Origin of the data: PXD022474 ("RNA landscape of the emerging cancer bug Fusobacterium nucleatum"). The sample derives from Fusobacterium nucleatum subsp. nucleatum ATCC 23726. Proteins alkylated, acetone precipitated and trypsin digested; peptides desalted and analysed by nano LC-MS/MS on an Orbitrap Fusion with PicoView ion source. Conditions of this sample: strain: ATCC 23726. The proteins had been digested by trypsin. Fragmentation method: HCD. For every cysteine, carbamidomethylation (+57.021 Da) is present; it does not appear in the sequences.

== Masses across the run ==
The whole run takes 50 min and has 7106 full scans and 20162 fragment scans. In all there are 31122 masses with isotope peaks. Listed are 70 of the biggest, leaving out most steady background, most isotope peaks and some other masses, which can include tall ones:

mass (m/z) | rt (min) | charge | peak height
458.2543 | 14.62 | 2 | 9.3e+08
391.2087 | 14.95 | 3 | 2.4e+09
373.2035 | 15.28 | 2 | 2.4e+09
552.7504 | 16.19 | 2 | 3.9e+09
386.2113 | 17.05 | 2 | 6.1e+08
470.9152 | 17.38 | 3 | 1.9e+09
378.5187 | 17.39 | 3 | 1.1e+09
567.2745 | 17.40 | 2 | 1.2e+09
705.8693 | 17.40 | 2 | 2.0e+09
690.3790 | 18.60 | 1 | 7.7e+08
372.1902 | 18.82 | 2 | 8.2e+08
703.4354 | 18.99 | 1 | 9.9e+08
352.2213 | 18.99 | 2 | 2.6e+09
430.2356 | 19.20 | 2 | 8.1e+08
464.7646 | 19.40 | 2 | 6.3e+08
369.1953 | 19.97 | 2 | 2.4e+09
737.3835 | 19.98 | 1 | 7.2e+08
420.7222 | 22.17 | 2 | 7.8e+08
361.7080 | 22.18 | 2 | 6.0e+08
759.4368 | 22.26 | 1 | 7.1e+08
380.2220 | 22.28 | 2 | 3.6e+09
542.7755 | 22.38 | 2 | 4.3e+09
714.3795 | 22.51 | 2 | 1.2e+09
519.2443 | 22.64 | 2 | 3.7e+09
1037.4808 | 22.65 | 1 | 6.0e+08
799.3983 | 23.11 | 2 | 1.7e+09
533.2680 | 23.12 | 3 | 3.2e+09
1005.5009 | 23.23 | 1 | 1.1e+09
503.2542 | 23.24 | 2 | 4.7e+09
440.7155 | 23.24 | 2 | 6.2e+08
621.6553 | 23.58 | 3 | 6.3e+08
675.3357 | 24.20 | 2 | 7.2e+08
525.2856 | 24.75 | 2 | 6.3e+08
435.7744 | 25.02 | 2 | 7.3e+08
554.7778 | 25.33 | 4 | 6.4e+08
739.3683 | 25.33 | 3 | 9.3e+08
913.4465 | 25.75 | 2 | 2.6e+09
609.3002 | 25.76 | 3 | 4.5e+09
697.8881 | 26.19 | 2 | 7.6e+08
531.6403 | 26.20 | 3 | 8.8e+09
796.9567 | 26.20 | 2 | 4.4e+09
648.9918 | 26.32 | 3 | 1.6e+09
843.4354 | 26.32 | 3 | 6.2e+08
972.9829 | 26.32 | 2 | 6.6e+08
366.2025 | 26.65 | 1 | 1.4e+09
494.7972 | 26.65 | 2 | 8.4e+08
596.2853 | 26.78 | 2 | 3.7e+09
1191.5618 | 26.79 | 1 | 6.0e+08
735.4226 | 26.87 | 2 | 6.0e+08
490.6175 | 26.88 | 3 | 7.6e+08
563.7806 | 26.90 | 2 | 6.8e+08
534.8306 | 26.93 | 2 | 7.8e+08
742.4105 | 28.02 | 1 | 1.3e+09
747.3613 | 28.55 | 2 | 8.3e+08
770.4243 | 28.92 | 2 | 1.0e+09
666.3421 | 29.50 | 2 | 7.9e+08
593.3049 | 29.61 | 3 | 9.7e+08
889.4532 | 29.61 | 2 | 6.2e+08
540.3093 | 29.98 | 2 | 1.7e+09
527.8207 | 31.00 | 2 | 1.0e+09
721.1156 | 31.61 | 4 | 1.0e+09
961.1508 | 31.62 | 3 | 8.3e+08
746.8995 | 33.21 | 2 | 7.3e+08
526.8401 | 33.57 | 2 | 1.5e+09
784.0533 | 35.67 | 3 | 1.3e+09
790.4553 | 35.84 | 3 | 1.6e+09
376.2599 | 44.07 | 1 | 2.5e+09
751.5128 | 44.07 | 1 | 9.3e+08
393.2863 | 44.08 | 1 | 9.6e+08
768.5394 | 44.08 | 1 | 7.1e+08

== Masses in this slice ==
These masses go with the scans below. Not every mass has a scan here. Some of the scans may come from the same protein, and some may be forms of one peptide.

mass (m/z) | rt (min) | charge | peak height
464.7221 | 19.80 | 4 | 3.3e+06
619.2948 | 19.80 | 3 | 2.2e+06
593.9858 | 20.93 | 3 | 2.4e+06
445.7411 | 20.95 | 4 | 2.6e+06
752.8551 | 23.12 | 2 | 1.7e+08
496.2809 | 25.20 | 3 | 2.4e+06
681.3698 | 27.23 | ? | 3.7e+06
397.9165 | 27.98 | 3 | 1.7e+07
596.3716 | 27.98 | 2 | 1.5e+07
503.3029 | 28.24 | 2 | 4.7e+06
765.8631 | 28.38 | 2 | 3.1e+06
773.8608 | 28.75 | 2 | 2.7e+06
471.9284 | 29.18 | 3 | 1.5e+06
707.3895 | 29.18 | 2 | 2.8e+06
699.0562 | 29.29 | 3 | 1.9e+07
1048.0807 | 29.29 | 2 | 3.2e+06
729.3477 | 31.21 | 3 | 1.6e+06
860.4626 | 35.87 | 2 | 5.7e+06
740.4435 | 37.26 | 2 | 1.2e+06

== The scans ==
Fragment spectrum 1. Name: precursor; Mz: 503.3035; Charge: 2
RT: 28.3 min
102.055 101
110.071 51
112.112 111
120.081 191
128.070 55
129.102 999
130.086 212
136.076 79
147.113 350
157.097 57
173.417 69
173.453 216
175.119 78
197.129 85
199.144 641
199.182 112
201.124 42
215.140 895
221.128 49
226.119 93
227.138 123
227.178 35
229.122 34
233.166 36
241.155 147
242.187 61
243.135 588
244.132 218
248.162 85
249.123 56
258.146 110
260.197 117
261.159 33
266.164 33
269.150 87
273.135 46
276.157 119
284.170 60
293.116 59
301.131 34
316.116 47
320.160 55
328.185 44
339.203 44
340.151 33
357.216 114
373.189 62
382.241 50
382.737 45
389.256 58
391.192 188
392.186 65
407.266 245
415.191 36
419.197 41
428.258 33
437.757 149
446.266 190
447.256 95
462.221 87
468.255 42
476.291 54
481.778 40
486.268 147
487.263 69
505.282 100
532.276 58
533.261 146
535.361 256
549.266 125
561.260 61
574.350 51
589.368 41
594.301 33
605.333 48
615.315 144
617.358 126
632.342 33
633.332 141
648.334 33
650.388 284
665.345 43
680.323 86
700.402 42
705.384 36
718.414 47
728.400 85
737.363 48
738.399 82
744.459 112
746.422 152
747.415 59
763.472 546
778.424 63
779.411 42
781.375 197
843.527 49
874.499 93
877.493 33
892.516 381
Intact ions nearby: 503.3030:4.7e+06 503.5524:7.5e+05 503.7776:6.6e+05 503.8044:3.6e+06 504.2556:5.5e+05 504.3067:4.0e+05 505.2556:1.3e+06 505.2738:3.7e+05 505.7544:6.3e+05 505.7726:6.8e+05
Shortlist:
* IEIDKFLK [near certain]
Annotated peaks:
- 147.113: y1
- 260.197: y2
- 407.266: y3
- 535.361: y4
- 650.388: y5
- 763.472: y6
- 382.241: y6^2
- 892.516: y7
- 243.135: b2
- 129.102: y1-H2O
- 130.086: y1-NH3
- 242.187: y2-H2O
- 389.256: y3-H2O
- 874.499: y7-H2O
- 437.757: y7-H2O^2
- 728.400: b6-H2O
- 215.140: a2
- 357.216: internal IDK
- 102.055: imm. E
- 120.081: imm. F

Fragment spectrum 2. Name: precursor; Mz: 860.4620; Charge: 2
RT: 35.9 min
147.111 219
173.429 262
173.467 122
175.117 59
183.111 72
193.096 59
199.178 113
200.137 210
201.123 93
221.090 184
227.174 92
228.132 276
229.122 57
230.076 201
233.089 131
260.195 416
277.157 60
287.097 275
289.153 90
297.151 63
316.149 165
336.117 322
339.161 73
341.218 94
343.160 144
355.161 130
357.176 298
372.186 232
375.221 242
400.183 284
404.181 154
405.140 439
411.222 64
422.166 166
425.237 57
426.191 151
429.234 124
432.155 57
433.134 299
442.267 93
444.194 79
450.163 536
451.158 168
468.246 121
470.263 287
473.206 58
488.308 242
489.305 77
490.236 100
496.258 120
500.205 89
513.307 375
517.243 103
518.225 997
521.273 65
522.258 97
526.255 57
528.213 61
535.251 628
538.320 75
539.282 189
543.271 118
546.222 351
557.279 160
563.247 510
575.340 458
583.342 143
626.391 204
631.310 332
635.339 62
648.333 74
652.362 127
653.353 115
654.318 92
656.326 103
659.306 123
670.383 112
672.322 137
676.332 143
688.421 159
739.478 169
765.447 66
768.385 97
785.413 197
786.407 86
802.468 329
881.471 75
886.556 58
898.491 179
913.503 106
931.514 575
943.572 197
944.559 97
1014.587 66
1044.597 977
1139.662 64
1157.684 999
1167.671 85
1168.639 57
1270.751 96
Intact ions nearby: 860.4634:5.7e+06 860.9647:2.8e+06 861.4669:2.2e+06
Shortlist:
* YGDNIIIENLSLDIK [near certain]
Annotated peaks:
- 147.111: y1
- 260.195: y2
- 375.221: y3
- 488.308: y4
- 575.340: y5
- 688.421: y6
- 802.468: y7
- 931.514: y8
- 1044.597: y9
- 1157.684: y10
- 1270.751: y11
- 221.090: b2
- 336.117: b3
- 450.163: b4
- 563.247: b5
- 676.332: b6
- 913.503: y8-H2O
- 1139.662: y10-H2O
- 432.155: b4-H2O
- 433.134: b4-NH3
- 546.222: b5-NH3
- 659.306: b6-NH3
- 193.096: a2
- 422.166: a4
- 535.251: a5
- 648.333: a6
- 287.097: internal GDN
- 316.149: internal SLD
- 341.218: internal NII
- 343.160: internal DNI
- 357.176: internal IEN
- 400.183: internal GDNI
- 429.234: internal LSLD
- 470.263: internal IIEN
Likely co-fragmented peptide: AGEADLVIAGGTESM[Oxidation]SGAGFILPGAIR (3+), giving y1 175.117, b7 656.326, y7 739.478, y8 886.556, y9 943.572

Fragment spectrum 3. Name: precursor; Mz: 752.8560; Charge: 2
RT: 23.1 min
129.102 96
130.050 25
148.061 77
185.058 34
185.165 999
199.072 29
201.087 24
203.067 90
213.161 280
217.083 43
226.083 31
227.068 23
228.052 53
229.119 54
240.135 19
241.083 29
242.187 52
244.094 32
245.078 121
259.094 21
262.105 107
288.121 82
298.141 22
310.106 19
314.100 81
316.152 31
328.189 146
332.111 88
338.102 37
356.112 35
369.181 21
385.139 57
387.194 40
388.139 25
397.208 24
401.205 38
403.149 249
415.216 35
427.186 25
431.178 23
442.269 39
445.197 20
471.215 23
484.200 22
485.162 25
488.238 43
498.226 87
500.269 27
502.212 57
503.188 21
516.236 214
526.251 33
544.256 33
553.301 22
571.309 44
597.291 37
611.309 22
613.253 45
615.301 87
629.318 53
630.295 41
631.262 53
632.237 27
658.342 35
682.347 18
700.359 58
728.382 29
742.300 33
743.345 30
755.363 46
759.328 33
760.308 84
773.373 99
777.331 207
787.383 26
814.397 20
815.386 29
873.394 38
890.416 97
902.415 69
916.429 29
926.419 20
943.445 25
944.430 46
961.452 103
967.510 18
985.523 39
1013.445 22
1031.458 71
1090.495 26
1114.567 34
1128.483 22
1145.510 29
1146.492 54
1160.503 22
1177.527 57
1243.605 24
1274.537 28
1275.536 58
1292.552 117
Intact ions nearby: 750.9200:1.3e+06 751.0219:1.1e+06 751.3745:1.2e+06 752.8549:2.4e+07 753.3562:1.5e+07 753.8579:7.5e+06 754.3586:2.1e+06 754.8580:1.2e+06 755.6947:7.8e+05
Shortlist:
* VIDSEALKEEENE [near certain]
Annotated peaks:
- 148.061: y1
- 262.105: y2
- 777.331: y6
- 890.416: y7
- 961.452: y8
- 1090.495: y9
- 1177.527: y10
- 1292.552: y11
- 213.161: b2
- 328.189: b3
- 415.216: b4
- 615.301: b6
- 728.382: b7
- 985.523: b9
- 1114.567: b10
- 1243.605: b11
- 130.050: y1-H2O
- 244.094: y2-H2O
- 245.078: y2-NH3
- 760.308: y6-NH3
- 873.394: y7-NH3
- 943.445: y8-H2O
- 944.430: y8-NH3
- 1160.503: y10-NH3
- 1274.537: y11-H2O
- 1275.536: y11-NH3
- 397.208: b4-H2O
- 526.251: b5-H2O
- 597.291: b6-H2O
- 967.510: b9-H2O
- 185.165: a2
- 185.058: internal DS-H2O
- 199.072: internal SE-H2O
- 201.087: internal EA
- 203.067: internal DS
- 217.083: internal SE
- 229.119: internal ID
- 241.083: internal EE-H2O
- 242.187: internal LK
- 259.094: internal EE
- 288.121: internal SEA
- 298.141: internal IDS-H2O
- 314.100: internal DSE-H2O
- 316.152: internal IDS
- 332.111: internal DSE
- 388.139: internal EEE
- 401.205: internal SEAL
- 403.149: internal DSEA
- 442.269: internal EALK
- 445.197: internal IDSE
- 516.236: internal KEEE

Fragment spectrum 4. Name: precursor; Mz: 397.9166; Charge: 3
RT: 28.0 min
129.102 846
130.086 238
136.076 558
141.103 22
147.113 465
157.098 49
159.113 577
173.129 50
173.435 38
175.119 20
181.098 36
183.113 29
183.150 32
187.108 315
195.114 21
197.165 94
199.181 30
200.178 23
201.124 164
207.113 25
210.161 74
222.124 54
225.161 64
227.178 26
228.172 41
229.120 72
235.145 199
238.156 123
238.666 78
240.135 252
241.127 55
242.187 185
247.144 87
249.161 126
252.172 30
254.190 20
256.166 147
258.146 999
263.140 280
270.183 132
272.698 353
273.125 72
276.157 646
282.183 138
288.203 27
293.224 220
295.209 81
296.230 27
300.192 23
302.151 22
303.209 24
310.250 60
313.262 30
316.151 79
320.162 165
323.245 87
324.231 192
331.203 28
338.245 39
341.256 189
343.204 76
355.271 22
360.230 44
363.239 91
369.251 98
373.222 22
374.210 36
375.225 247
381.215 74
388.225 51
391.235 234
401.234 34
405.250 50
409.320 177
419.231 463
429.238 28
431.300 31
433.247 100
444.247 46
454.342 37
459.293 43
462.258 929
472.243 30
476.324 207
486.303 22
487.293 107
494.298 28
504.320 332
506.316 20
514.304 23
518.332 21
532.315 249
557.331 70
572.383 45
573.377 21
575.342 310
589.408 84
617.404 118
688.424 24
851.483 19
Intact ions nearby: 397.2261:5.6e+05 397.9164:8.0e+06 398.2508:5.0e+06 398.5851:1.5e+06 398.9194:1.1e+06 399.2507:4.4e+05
Shortlist:
* IKVYILSVEK [near certain]
Annotated peaks:
- 147.113: y1
- 276.157: y2
- 375.225: y3
- 462.258: y4
- 575.342: y5
- 688.424: y6
- 851.483: y7
- 242.187: b2
- 341.256: b3
- 504.320: b4
- 617.404: b5
- 129.102: y1-H2O
- 130.086: y1-NH3
- 258.146: y2-H2O
- 444.247: y4-H2O
- 557.331: y5-H2O
- 225.161: b2-NH3
- 323.245: b3-H2O
- 324.231: b3-NH3
- 487.293: b4-NH3
- 313.262: a3
- 476.324: a4
- 589.408: a5
- 159.113: internal SV-CO
- 173.129: internal LS-CO
- 183.113: internal LS-H2O
- 187.108: internal SV
- 199.181: internal IL-CO
- 200.178: internal KV-CO
- 201.124: internal LS
- 227.178: internal IL
- 228.172: internal KV
- 229.120: internal VE
- 235.145: internal VY-CO
- 263.140: internal VY
- 282.183: internal LSV-H2O
- 300.192: internal LSV
- 316.151: internal SVE
- 391.235: internal KVY
- 429.238: internal LSVE
- 136.076: imm. Y

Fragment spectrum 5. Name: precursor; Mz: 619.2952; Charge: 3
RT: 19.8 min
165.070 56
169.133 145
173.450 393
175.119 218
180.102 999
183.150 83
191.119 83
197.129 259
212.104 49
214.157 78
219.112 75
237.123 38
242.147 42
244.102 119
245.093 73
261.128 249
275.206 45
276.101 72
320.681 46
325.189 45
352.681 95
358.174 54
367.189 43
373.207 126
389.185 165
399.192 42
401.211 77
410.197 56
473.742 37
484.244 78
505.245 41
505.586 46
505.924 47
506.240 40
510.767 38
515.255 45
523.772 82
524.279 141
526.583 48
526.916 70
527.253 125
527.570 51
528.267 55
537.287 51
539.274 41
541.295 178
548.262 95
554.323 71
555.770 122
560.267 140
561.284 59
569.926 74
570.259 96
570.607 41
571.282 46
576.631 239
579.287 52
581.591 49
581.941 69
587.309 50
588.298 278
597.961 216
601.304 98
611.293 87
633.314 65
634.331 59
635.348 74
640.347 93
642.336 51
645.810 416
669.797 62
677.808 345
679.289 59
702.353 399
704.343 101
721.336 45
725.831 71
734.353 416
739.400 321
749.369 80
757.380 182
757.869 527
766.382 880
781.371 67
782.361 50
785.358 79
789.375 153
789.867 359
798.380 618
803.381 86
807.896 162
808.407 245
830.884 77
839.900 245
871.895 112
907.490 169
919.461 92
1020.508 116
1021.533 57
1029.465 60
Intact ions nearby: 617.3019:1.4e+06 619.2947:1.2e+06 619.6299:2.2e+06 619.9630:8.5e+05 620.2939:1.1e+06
Shortlist:
* LM[Oxidation]QIDEYKDRM[Oxidation]PER [near certain]
Annotated peaks:
- 175.119: y1
- 401.211: y3
- 704.343: y5
- 352.681: y5^2
- 410.197: y6^2
- 555.770: y8^2
- 677.808: y10^2
- 734.353: y11^2
- 798.380: y12^2
- 871.895: y13^2
- 261.128: b2
- 389.185: b3
- 320.681: y5-CH4SO^2
- 523.772: y8-CH4SO^2
- 611.293: y9-H2O^2
- 702.353: y11-CH4SO^2
- 725.831: y11-NH3^2
- 766.382: y12-CH4SO^2
- 789.375: y12-H2O^2
- 789.867: y12-NH3^2
- 839.900: y13-CH4SO^2
- 197.129: b2-CH4SO
- 325.189: b3-CH4SO
- 645.810: b10-H2O^2
- 597.961: precursor-CH4SO^3

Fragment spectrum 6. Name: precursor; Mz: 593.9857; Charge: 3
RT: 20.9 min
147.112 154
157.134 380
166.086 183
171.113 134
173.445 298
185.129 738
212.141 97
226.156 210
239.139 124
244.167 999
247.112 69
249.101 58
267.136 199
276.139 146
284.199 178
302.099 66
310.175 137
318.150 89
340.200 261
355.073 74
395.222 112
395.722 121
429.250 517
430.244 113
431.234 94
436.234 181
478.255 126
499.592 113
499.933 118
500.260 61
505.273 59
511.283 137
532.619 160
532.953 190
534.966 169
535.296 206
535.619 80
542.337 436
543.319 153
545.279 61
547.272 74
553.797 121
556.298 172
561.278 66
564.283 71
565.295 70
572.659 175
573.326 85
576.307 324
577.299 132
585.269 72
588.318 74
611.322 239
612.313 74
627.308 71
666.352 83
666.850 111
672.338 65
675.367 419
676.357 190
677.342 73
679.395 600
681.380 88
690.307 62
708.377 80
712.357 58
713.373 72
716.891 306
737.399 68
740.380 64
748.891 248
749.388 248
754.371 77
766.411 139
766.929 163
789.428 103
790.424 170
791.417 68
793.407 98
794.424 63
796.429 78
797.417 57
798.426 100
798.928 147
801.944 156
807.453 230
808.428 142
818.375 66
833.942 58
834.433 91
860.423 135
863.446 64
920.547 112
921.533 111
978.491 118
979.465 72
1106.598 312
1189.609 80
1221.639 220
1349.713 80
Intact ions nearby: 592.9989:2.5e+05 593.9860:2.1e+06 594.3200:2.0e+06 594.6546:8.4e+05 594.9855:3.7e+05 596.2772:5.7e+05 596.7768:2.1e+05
Shortlist:
* IAVM[Oxidation]KDGEIQHLGQPK [near certain]
Annotated peaks:
- 147.112: y1
- 244.167: y2
- 429.250: y4
- 542.337: y5
- 679.395: y6
- 340.200: y6^2
- 807.453: y7
- 920.547: y8
- 1106.598: y10
- 553.797: y10^2
- 1221.639: y11
- 611.322: y11^2
- 1349.713: y12
- 675.367: y12^2
- 748.891: y13^2
- 499.592: y13^3
- 798.426: y14^2
- 532.619: y14^3
- 833.942: y15^2
- 556.298: y15^3
- 185.129: b2
- 284.199: b3
- 431.234: b4
- 860.423: b8
- 676.357: b12^2
- 226.156: y2-H2O
- 790.424: y7-NH3
- 395.722: y7-NH3^2
- 545.279: y10-NH3^2
- 666.352: y12-H2O^2
- 666.850: y12-NH3^2
- 740.380: y13-NH3^2
- 789.428: y14-H2O^2
- 801.944: y15-CH4SO^2
- 713.373: b7-H2O
- 796.429: b8-CH4SO
- 478.255: b9-H2O^2
- 808.428: b15-H2O^2
- 157.134: a2
- 572.659: precursor-CH4SO^3
- 588.318: precursor-NH3^3
- 171.113: internal AV
- 247.112: internal VM[Oxidation]
- 276.139: internal M[Oxidation]K
- 302.099: internal DGE
- 318.150: internal AVM[Oxidation]
- 436.234: internal QHLG
- 532.953: y14^3 isotope
- 749.388: y13^2 isotope
- 798.928: y14^2 isotope

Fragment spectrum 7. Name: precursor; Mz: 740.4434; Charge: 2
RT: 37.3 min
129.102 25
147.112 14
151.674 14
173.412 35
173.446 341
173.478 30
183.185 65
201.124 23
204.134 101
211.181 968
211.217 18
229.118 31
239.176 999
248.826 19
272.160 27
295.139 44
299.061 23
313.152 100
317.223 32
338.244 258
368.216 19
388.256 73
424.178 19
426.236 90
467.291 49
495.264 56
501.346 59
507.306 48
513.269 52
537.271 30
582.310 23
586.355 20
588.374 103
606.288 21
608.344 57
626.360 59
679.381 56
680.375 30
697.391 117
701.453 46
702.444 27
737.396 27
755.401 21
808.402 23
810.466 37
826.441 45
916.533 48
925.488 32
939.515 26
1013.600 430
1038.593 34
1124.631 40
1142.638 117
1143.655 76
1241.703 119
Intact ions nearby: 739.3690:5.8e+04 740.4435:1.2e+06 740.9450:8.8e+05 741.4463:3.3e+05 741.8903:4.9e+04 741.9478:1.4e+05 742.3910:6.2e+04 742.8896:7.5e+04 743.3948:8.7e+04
Shortlist:
* [Delta:H(2)C(2)]-VLVEPSQLSLAIGK [very likely]
Annotated peaks:
- 147.112: y1
- 204.134: y2
- 317.223: y3
- 388.256: y4
- 501.346: y5
- 588.374: y6
- 701.453: y7
- 916.533: y9
- 1013.600: y10
- 507.306: y10^2
- 1142.638: y11
- 1241.703: y12
- 239.176: b2
- 338.244: b3
- 467.291: b4
- 129.102: y1-H2O
- 1124.631: y11-H2O
- 211.181: a2
- 201.124: internal LS
- 229.118: internal VE
- 272.160: internal SLA
- 295.139: internal PSQ-H2O
- 313.152: internal PSQ
- 426.236: internal PSQL
- 513.269: internal PSQLS

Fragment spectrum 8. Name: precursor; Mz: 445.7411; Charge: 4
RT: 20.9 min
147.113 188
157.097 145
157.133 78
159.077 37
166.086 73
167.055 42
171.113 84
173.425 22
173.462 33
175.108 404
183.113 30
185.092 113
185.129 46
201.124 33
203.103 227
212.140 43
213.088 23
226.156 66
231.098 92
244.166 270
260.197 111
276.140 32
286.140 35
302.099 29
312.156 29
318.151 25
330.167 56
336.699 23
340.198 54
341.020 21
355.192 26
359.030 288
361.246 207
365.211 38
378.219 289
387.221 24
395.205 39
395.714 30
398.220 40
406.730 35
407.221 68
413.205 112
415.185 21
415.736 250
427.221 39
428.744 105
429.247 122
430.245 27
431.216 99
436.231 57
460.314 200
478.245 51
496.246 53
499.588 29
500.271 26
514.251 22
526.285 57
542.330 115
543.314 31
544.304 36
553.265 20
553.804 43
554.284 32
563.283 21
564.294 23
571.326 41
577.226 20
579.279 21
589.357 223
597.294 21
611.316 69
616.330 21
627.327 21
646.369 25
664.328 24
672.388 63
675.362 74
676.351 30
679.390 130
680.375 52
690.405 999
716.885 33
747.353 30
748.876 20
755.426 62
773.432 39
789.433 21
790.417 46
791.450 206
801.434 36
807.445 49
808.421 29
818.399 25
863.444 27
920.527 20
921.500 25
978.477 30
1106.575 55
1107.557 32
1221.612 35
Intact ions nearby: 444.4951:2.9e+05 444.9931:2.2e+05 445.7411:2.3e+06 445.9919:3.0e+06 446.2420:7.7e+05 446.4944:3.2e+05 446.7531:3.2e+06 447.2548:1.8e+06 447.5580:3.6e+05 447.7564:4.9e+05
Same neutral mass as scan 6, in a different charge state and at about the same time. Recurring here: that scan's y8, y10, y10^2, y11, y11^2, y12^2, y13^2 and y13^3.
Shortlist:
* IAVM[Oxidation]KDGEIQHLGQPK [near certain]
Annotated peaks:
- 147.113: y1
- 244.166: y2
- 429.247: y4
- 542.330: y5
- 679.390: y6
- 340.198: y6^2
- 807.445: y7
- 920.527: y8
- 1106.575: y10
- 553.804: y10^2
- 1221.612: y11
- 611.316: y11^2
- 675.362: y12^2
- 748.876: y13^2
- 499.588: y13^3
- 185.129: b2
- 676.351: b12^2
- 226.156: y2-H2O
- 355.192: y3-NH3
- 790.417: y7-NH3
- 395.714: y7-NH3^2
- 716.885: y13-CH4SO^2
- 478.245: b9-H2O^2
- 808.421: b15-H2O^2
- 157.133: a2
- 302.099: internal DGE
- 415.185: internal DGEI
- 436.231: internal QHLG

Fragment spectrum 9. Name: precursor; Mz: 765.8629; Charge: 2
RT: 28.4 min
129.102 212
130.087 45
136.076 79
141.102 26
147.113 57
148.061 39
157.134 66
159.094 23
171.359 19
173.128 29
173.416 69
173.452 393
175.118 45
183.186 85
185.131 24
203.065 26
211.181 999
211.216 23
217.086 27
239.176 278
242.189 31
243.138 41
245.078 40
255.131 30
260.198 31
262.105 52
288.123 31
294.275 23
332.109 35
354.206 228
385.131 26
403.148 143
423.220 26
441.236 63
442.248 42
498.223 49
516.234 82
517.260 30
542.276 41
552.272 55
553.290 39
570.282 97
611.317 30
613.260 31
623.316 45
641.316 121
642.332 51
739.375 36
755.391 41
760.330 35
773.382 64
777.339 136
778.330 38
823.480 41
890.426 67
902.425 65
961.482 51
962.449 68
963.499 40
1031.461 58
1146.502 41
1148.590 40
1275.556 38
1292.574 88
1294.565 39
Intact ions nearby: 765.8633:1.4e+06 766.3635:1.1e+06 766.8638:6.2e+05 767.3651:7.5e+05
Against scan 3, the neutral mass is about 26.01 Da heavier. Recurring here: that scan's y1, y2, y6, y7 and y11. Shifted by that mass: that scan's b2 to 239.176, b3 to 354.206, b4 to 441.236, b6 to 641.316.
Shortlist:
* [Delta:H(2)C(2)]-VIDSEALKEEENE [very likely]
Annotated peaks:
- 148.061: y1
- 262.105: y2
- 777.339: y6
- 890.426: y7
- 1292.574: y11
- 239.176: b2
- 354.206: b3
- 441.236: b4
- 570.282: b5
- 641.316: b6
- 245.078: y2-NH3
- 1275.556: y11-NH3
- 423.220: b4-H2O
- 552.272: b5-H2O
- 623.316: b6-H2O
- 211.181: a2
- 157.134: internal AL-CO
- 185.131: internal AL
- 242.189: internal LK
- 288.123: internal SEA
- 332.109: internal DSE
- 403.148: internal DSEA
- 516.234: internal KEEE

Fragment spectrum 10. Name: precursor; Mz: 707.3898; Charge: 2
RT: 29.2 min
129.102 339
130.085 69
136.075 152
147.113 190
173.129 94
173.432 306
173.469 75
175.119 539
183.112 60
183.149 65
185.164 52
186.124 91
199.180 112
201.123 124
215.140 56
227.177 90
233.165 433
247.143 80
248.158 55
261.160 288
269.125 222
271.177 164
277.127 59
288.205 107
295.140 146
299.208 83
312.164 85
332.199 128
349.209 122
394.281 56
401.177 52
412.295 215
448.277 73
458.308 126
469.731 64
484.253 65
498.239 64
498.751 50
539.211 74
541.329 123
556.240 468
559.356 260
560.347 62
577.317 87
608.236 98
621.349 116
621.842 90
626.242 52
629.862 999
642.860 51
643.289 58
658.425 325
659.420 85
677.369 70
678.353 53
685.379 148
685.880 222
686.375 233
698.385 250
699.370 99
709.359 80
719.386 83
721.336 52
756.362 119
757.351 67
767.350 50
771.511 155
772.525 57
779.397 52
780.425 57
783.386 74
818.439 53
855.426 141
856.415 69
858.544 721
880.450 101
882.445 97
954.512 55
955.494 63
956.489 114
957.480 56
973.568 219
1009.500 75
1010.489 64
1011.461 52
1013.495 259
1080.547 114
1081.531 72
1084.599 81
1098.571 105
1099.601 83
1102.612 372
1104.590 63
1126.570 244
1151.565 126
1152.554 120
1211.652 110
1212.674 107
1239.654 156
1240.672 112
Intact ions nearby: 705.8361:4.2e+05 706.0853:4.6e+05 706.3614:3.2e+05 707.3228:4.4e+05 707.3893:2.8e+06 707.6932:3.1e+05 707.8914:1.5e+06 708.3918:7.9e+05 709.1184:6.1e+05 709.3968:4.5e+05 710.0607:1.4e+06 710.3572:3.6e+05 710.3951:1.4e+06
Shortlist:
* [Delta:H(2)C(2)]-EREDSIVTGIIR [very likely]
Annotated peaks:
- 175.119: y1
- 288.205: y2
- 458.308: y4
- 559.356: y5
- 658.425: y6
- 771.511: y7
- 858.544: y8
- 973.568: y9
- 1102.612: y10
- 629.862: y11^2
- 312.164: b2
- 556.240: b4
- 756.362: b6
- 855.426: b7
- 1013.495: b9
- 1126.570: b10
- 1239.654: b11
- 271.177: y2-NH3
- 1084.599: y10-H2O
- 621.349: y11-NH3^2
- 295.140: b2-NH3
- 539.211: b4-NH3
- 626.242: b5-NH3
- 469.731: b8-H2O^2
- 498.239: b9-H2O^2
- 698.385: precursor-H2O^2
- 173.129: internal SI-CO
- 183.112: internal SI-H2O
- 199.180: internal II-CO
- 201.123: internal SI
- 227.177: internal II
- 401.177: internal RED

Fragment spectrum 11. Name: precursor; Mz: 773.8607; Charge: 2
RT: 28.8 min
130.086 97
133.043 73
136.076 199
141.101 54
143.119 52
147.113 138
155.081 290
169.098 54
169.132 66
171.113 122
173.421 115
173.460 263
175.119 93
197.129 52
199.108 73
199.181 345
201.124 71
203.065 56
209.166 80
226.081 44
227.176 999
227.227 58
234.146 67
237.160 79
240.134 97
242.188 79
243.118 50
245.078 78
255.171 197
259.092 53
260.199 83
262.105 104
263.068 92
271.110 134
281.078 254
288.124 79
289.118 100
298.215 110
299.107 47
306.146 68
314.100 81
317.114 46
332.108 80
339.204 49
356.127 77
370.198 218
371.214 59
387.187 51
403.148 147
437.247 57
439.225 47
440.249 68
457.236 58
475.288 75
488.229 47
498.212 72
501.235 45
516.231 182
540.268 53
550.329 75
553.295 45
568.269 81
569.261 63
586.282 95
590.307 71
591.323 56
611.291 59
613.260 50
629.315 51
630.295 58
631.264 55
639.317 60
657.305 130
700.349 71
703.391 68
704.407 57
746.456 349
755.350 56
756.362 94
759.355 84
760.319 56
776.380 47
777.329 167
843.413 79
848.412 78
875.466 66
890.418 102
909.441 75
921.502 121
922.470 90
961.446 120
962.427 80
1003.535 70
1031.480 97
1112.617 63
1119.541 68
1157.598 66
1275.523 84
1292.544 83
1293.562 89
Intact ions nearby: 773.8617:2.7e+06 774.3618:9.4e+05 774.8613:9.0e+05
Relative to scan 3, this peptide measures about 42.01 Da heavier. Recurring here: that scan's y2, y6, y7, y8 and y11. Moved by the same mass: scan 3's b2 to 255.171, b3 to 370.198, b4 to 457.236, b6 to 657.305.
Shortlist:
* [Acetyl]-VIDSEALKEEENE [very likely]
Annotated peaks:
- 262.105: y2
- 777.329: y6
- 890.418: y7
- 961.446: y8
- 1292.544: y11
- 255.171: b2
- 370.198: b3
- 457.236: b4
- 586.282: b5
- 657.305: b6
- 245.078: y2-NH3
- 1275.523: y11-NH3
- 237.160: b2-H2O
- 439.225: b4-H2O
- 568.269: b5-H2O
- 227.176: a2
- 629.315: a6
- 314.100: internal DSE-H2O
- 332.108: internal DSE
- 387.187: internal KEE
- 403.148: internal DSEA
- 516.231: internal KEEE

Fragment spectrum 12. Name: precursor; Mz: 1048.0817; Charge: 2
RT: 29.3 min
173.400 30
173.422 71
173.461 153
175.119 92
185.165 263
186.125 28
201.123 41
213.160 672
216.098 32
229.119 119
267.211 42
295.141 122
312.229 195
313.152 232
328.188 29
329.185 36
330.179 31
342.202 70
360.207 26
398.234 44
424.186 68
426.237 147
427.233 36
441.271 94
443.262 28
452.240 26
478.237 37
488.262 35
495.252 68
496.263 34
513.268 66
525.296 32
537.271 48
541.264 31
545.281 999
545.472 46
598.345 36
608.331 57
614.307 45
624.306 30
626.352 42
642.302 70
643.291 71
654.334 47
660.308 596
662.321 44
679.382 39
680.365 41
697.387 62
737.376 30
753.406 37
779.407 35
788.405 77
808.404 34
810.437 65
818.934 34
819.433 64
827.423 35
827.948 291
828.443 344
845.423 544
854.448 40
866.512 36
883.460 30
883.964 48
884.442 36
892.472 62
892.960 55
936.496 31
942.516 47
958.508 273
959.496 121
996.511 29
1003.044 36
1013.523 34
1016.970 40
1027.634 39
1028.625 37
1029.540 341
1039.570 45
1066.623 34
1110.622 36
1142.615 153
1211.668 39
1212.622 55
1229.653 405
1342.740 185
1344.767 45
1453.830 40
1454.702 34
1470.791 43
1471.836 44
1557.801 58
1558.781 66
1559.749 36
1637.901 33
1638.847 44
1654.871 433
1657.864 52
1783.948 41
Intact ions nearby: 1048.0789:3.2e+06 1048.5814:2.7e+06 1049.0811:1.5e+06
Shortlist:
* VLVEPSQLSLAIGKN[Deamidated]GQNAR [near certain]
Annotated peaks:
- 175.119: y1
- 488.262: y4
- 545.281: y5
- 660.308: y6
- 788.405: y7
- 845.423: y8
- 958.508: y9
- 1029.540: y10
- 1142.615: y11
- 1229.653: y12
- 1342.740: y13
- 1470.791: y14
- 779.407: y15^2
- 1654.871: y16
- 827.948: y16^2
- 1783.948: y17
- 892.472: y17^2
- 213.160: b2
- 312.229: b3
- 441.271: b4
- 753.406: b7
- 866.512: b8
- 1066.623: b10
- 643.291: y6-NH3
- 1211.668: y12-H2O
- 1212.622: y12-NH3
- 818.934: y16-H2O^2
- 819.433: y16-NH3^2
- 883.460: y17-H2O^2
- 883.964: y17-NH3^2
- 936.496: b9-NH3
- 185.165: a2
- 1039.570: precursor-NH3^2
- 186.125: internal GK
- 201.123: internal LS
- 216.098: internal SQ
- 229.119: internal VE
- 295.141: internal PSQ-H2O
- 313.152: internal PSQ
- 329.185: internal SQL
- 342.202: internal LVE
- 426.237: internal PSQL
- 513.268: internal PSQLS
- 626.352: internal PSQLSL
- 828.443: y16^2 isotope

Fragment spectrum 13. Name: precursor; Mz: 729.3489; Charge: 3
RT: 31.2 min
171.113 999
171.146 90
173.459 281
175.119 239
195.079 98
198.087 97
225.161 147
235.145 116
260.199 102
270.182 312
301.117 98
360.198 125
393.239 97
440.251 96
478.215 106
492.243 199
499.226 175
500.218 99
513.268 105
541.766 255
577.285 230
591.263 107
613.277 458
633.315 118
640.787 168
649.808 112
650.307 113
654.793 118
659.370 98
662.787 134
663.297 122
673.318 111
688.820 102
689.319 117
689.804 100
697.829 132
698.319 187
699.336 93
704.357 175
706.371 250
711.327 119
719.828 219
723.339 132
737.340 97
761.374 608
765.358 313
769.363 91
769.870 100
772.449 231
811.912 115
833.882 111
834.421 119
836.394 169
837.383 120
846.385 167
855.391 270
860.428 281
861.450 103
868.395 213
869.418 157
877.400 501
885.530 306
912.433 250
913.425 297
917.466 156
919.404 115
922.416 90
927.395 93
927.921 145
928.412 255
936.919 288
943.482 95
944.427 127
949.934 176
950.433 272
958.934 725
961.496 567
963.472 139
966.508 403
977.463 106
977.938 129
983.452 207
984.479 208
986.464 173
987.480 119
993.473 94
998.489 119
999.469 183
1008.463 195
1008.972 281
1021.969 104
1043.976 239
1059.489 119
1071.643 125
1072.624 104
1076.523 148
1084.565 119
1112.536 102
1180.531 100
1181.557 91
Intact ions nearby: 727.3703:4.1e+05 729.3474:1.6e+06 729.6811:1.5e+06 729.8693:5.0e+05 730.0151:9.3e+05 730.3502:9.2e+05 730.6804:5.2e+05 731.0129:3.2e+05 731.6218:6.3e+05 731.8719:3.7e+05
Shortlist: no peptide assigned

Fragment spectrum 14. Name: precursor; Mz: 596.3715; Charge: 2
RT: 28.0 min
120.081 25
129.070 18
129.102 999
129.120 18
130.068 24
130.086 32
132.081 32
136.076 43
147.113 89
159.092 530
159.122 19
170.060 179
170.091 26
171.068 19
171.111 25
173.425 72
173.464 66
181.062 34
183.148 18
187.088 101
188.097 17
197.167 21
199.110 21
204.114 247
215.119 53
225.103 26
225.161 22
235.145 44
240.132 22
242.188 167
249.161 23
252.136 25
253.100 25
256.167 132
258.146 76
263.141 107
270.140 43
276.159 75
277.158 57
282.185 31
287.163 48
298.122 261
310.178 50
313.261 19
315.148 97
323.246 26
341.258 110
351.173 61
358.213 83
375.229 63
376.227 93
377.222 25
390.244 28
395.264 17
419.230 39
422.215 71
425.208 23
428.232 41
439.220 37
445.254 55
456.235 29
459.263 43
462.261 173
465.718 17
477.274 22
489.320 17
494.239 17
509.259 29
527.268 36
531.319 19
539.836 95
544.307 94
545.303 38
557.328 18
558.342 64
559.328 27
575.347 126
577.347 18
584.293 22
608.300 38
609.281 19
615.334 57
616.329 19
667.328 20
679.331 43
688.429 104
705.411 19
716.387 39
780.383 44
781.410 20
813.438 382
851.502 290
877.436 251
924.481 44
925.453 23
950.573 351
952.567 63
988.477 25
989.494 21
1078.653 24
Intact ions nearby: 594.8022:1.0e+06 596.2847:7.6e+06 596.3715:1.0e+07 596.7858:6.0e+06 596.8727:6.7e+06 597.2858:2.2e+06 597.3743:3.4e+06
The same neutral mass as scan 4, in a different charge state and at about the same time. Recurring here: that scan's b3, y1, y2, y3, y4, y5, y6 and y7.
Shortlist:
* IKVYILSVEK [near certain]
Annotated peaks:
- 147.113: y1
- 276.159: y2
- 375.229: y3
- 462.261: y4
- 575.347: y5
- 688.429: y6
- 851.502: y7
- 950.573: y8
- 1078.653: y9
- 539.836: y9^2
- 242.188: b2
- 341.258: b3
- 129.102: y1-H2O
- 130.086: y1-NH3
- 258.146: y2-H2O
- 557.328: y5-H2O
- 531.319: y9-NH3^2
- 225.161: b2-NH3
- 323.246: b3-H2O
- 313.261: a3
- 376.227: internal VYI
- 390.244: internal YIL
- 477.274: internal YILS
- 136.076: imm. Y
Likely co-fragmented peptide: WQPTAWAGM[Oxidation]K (2+), giving b2 315.148, y3 351.173, y4 422.215, b5 584.293, y6 679.331, y7 780.383, y8 877.436

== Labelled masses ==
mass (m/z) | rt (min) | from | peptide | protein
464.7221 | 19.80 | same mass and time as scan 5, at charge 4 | LM[Oxidation]QIDEYKDRM[Oxidation]PER | fbpC
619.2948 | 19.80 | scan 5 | LM[Oxidation]QIDEYKDRM[Oxidation]PER | fbpC
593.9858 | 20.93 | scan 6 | IAVM[Oxidation]KDGEIQHLGQPK | fbpC
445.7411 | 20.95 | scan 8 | IAVM[Oxidation]KDGEIQHLGQPK | fbpC
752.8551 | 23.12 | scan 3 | VIDSEALKEEENE | nusA
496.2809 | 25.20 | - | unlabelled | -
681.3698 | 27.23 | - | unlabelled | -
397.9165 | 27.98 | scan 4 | IKVYILSVEK | nusA
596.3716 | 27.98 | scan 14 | IKVYILSVEK | nusA
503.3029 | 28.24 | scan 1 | IEIDKFLK | fbpC
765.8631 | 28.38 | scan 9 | [Delta:H(2)C(2)]-VIDSEALKEEENE | nusA
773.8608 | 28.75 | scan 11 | [Acetyl]-VIDSEALKEEENE | nusA
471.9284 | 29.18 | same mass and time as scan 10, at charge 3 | [Delta:H(2)C(2)]-EREDSIVTGIIR | nusA
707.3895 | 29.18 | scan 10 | [Delta:H(2)C(2)]-EREDSIVTGIIR | nusA
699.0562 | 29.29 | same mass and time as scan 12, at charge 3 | VLVEPSQLSLAIGKN[Deamidated]GQNAR | nusA
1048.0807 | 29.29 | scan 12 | VLVEPSQLSLAIGKN[Deamidated]GQNAR | nusA
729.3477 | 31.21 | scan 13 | unlabelled | -
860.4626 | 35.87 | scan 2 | YGDNIIIENLSLDIK | fbpC
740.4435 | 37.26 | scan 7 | [Delta:H(2)C(2)]-VLVEPSQLSLAIGK | nusA

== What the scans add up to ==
- Scans 1, 2, 5, 6 and 8: 4 peptides of Fe(3+) ions import ATP-binding protein FbpC (fbpC, Q8RGC8). These scans cover residues 14-28, 113-134 and 205-220 of its 371 residues.
- Scans 3, 4, 7, 9, 10, 11, 12 and 14: 5 peptides of Transcription termination/antitermination protein NusA (nusA, D5RDJ3). These scans cover residues 138-149, 185-194, 312-331 and 345-357 of its 357 residues.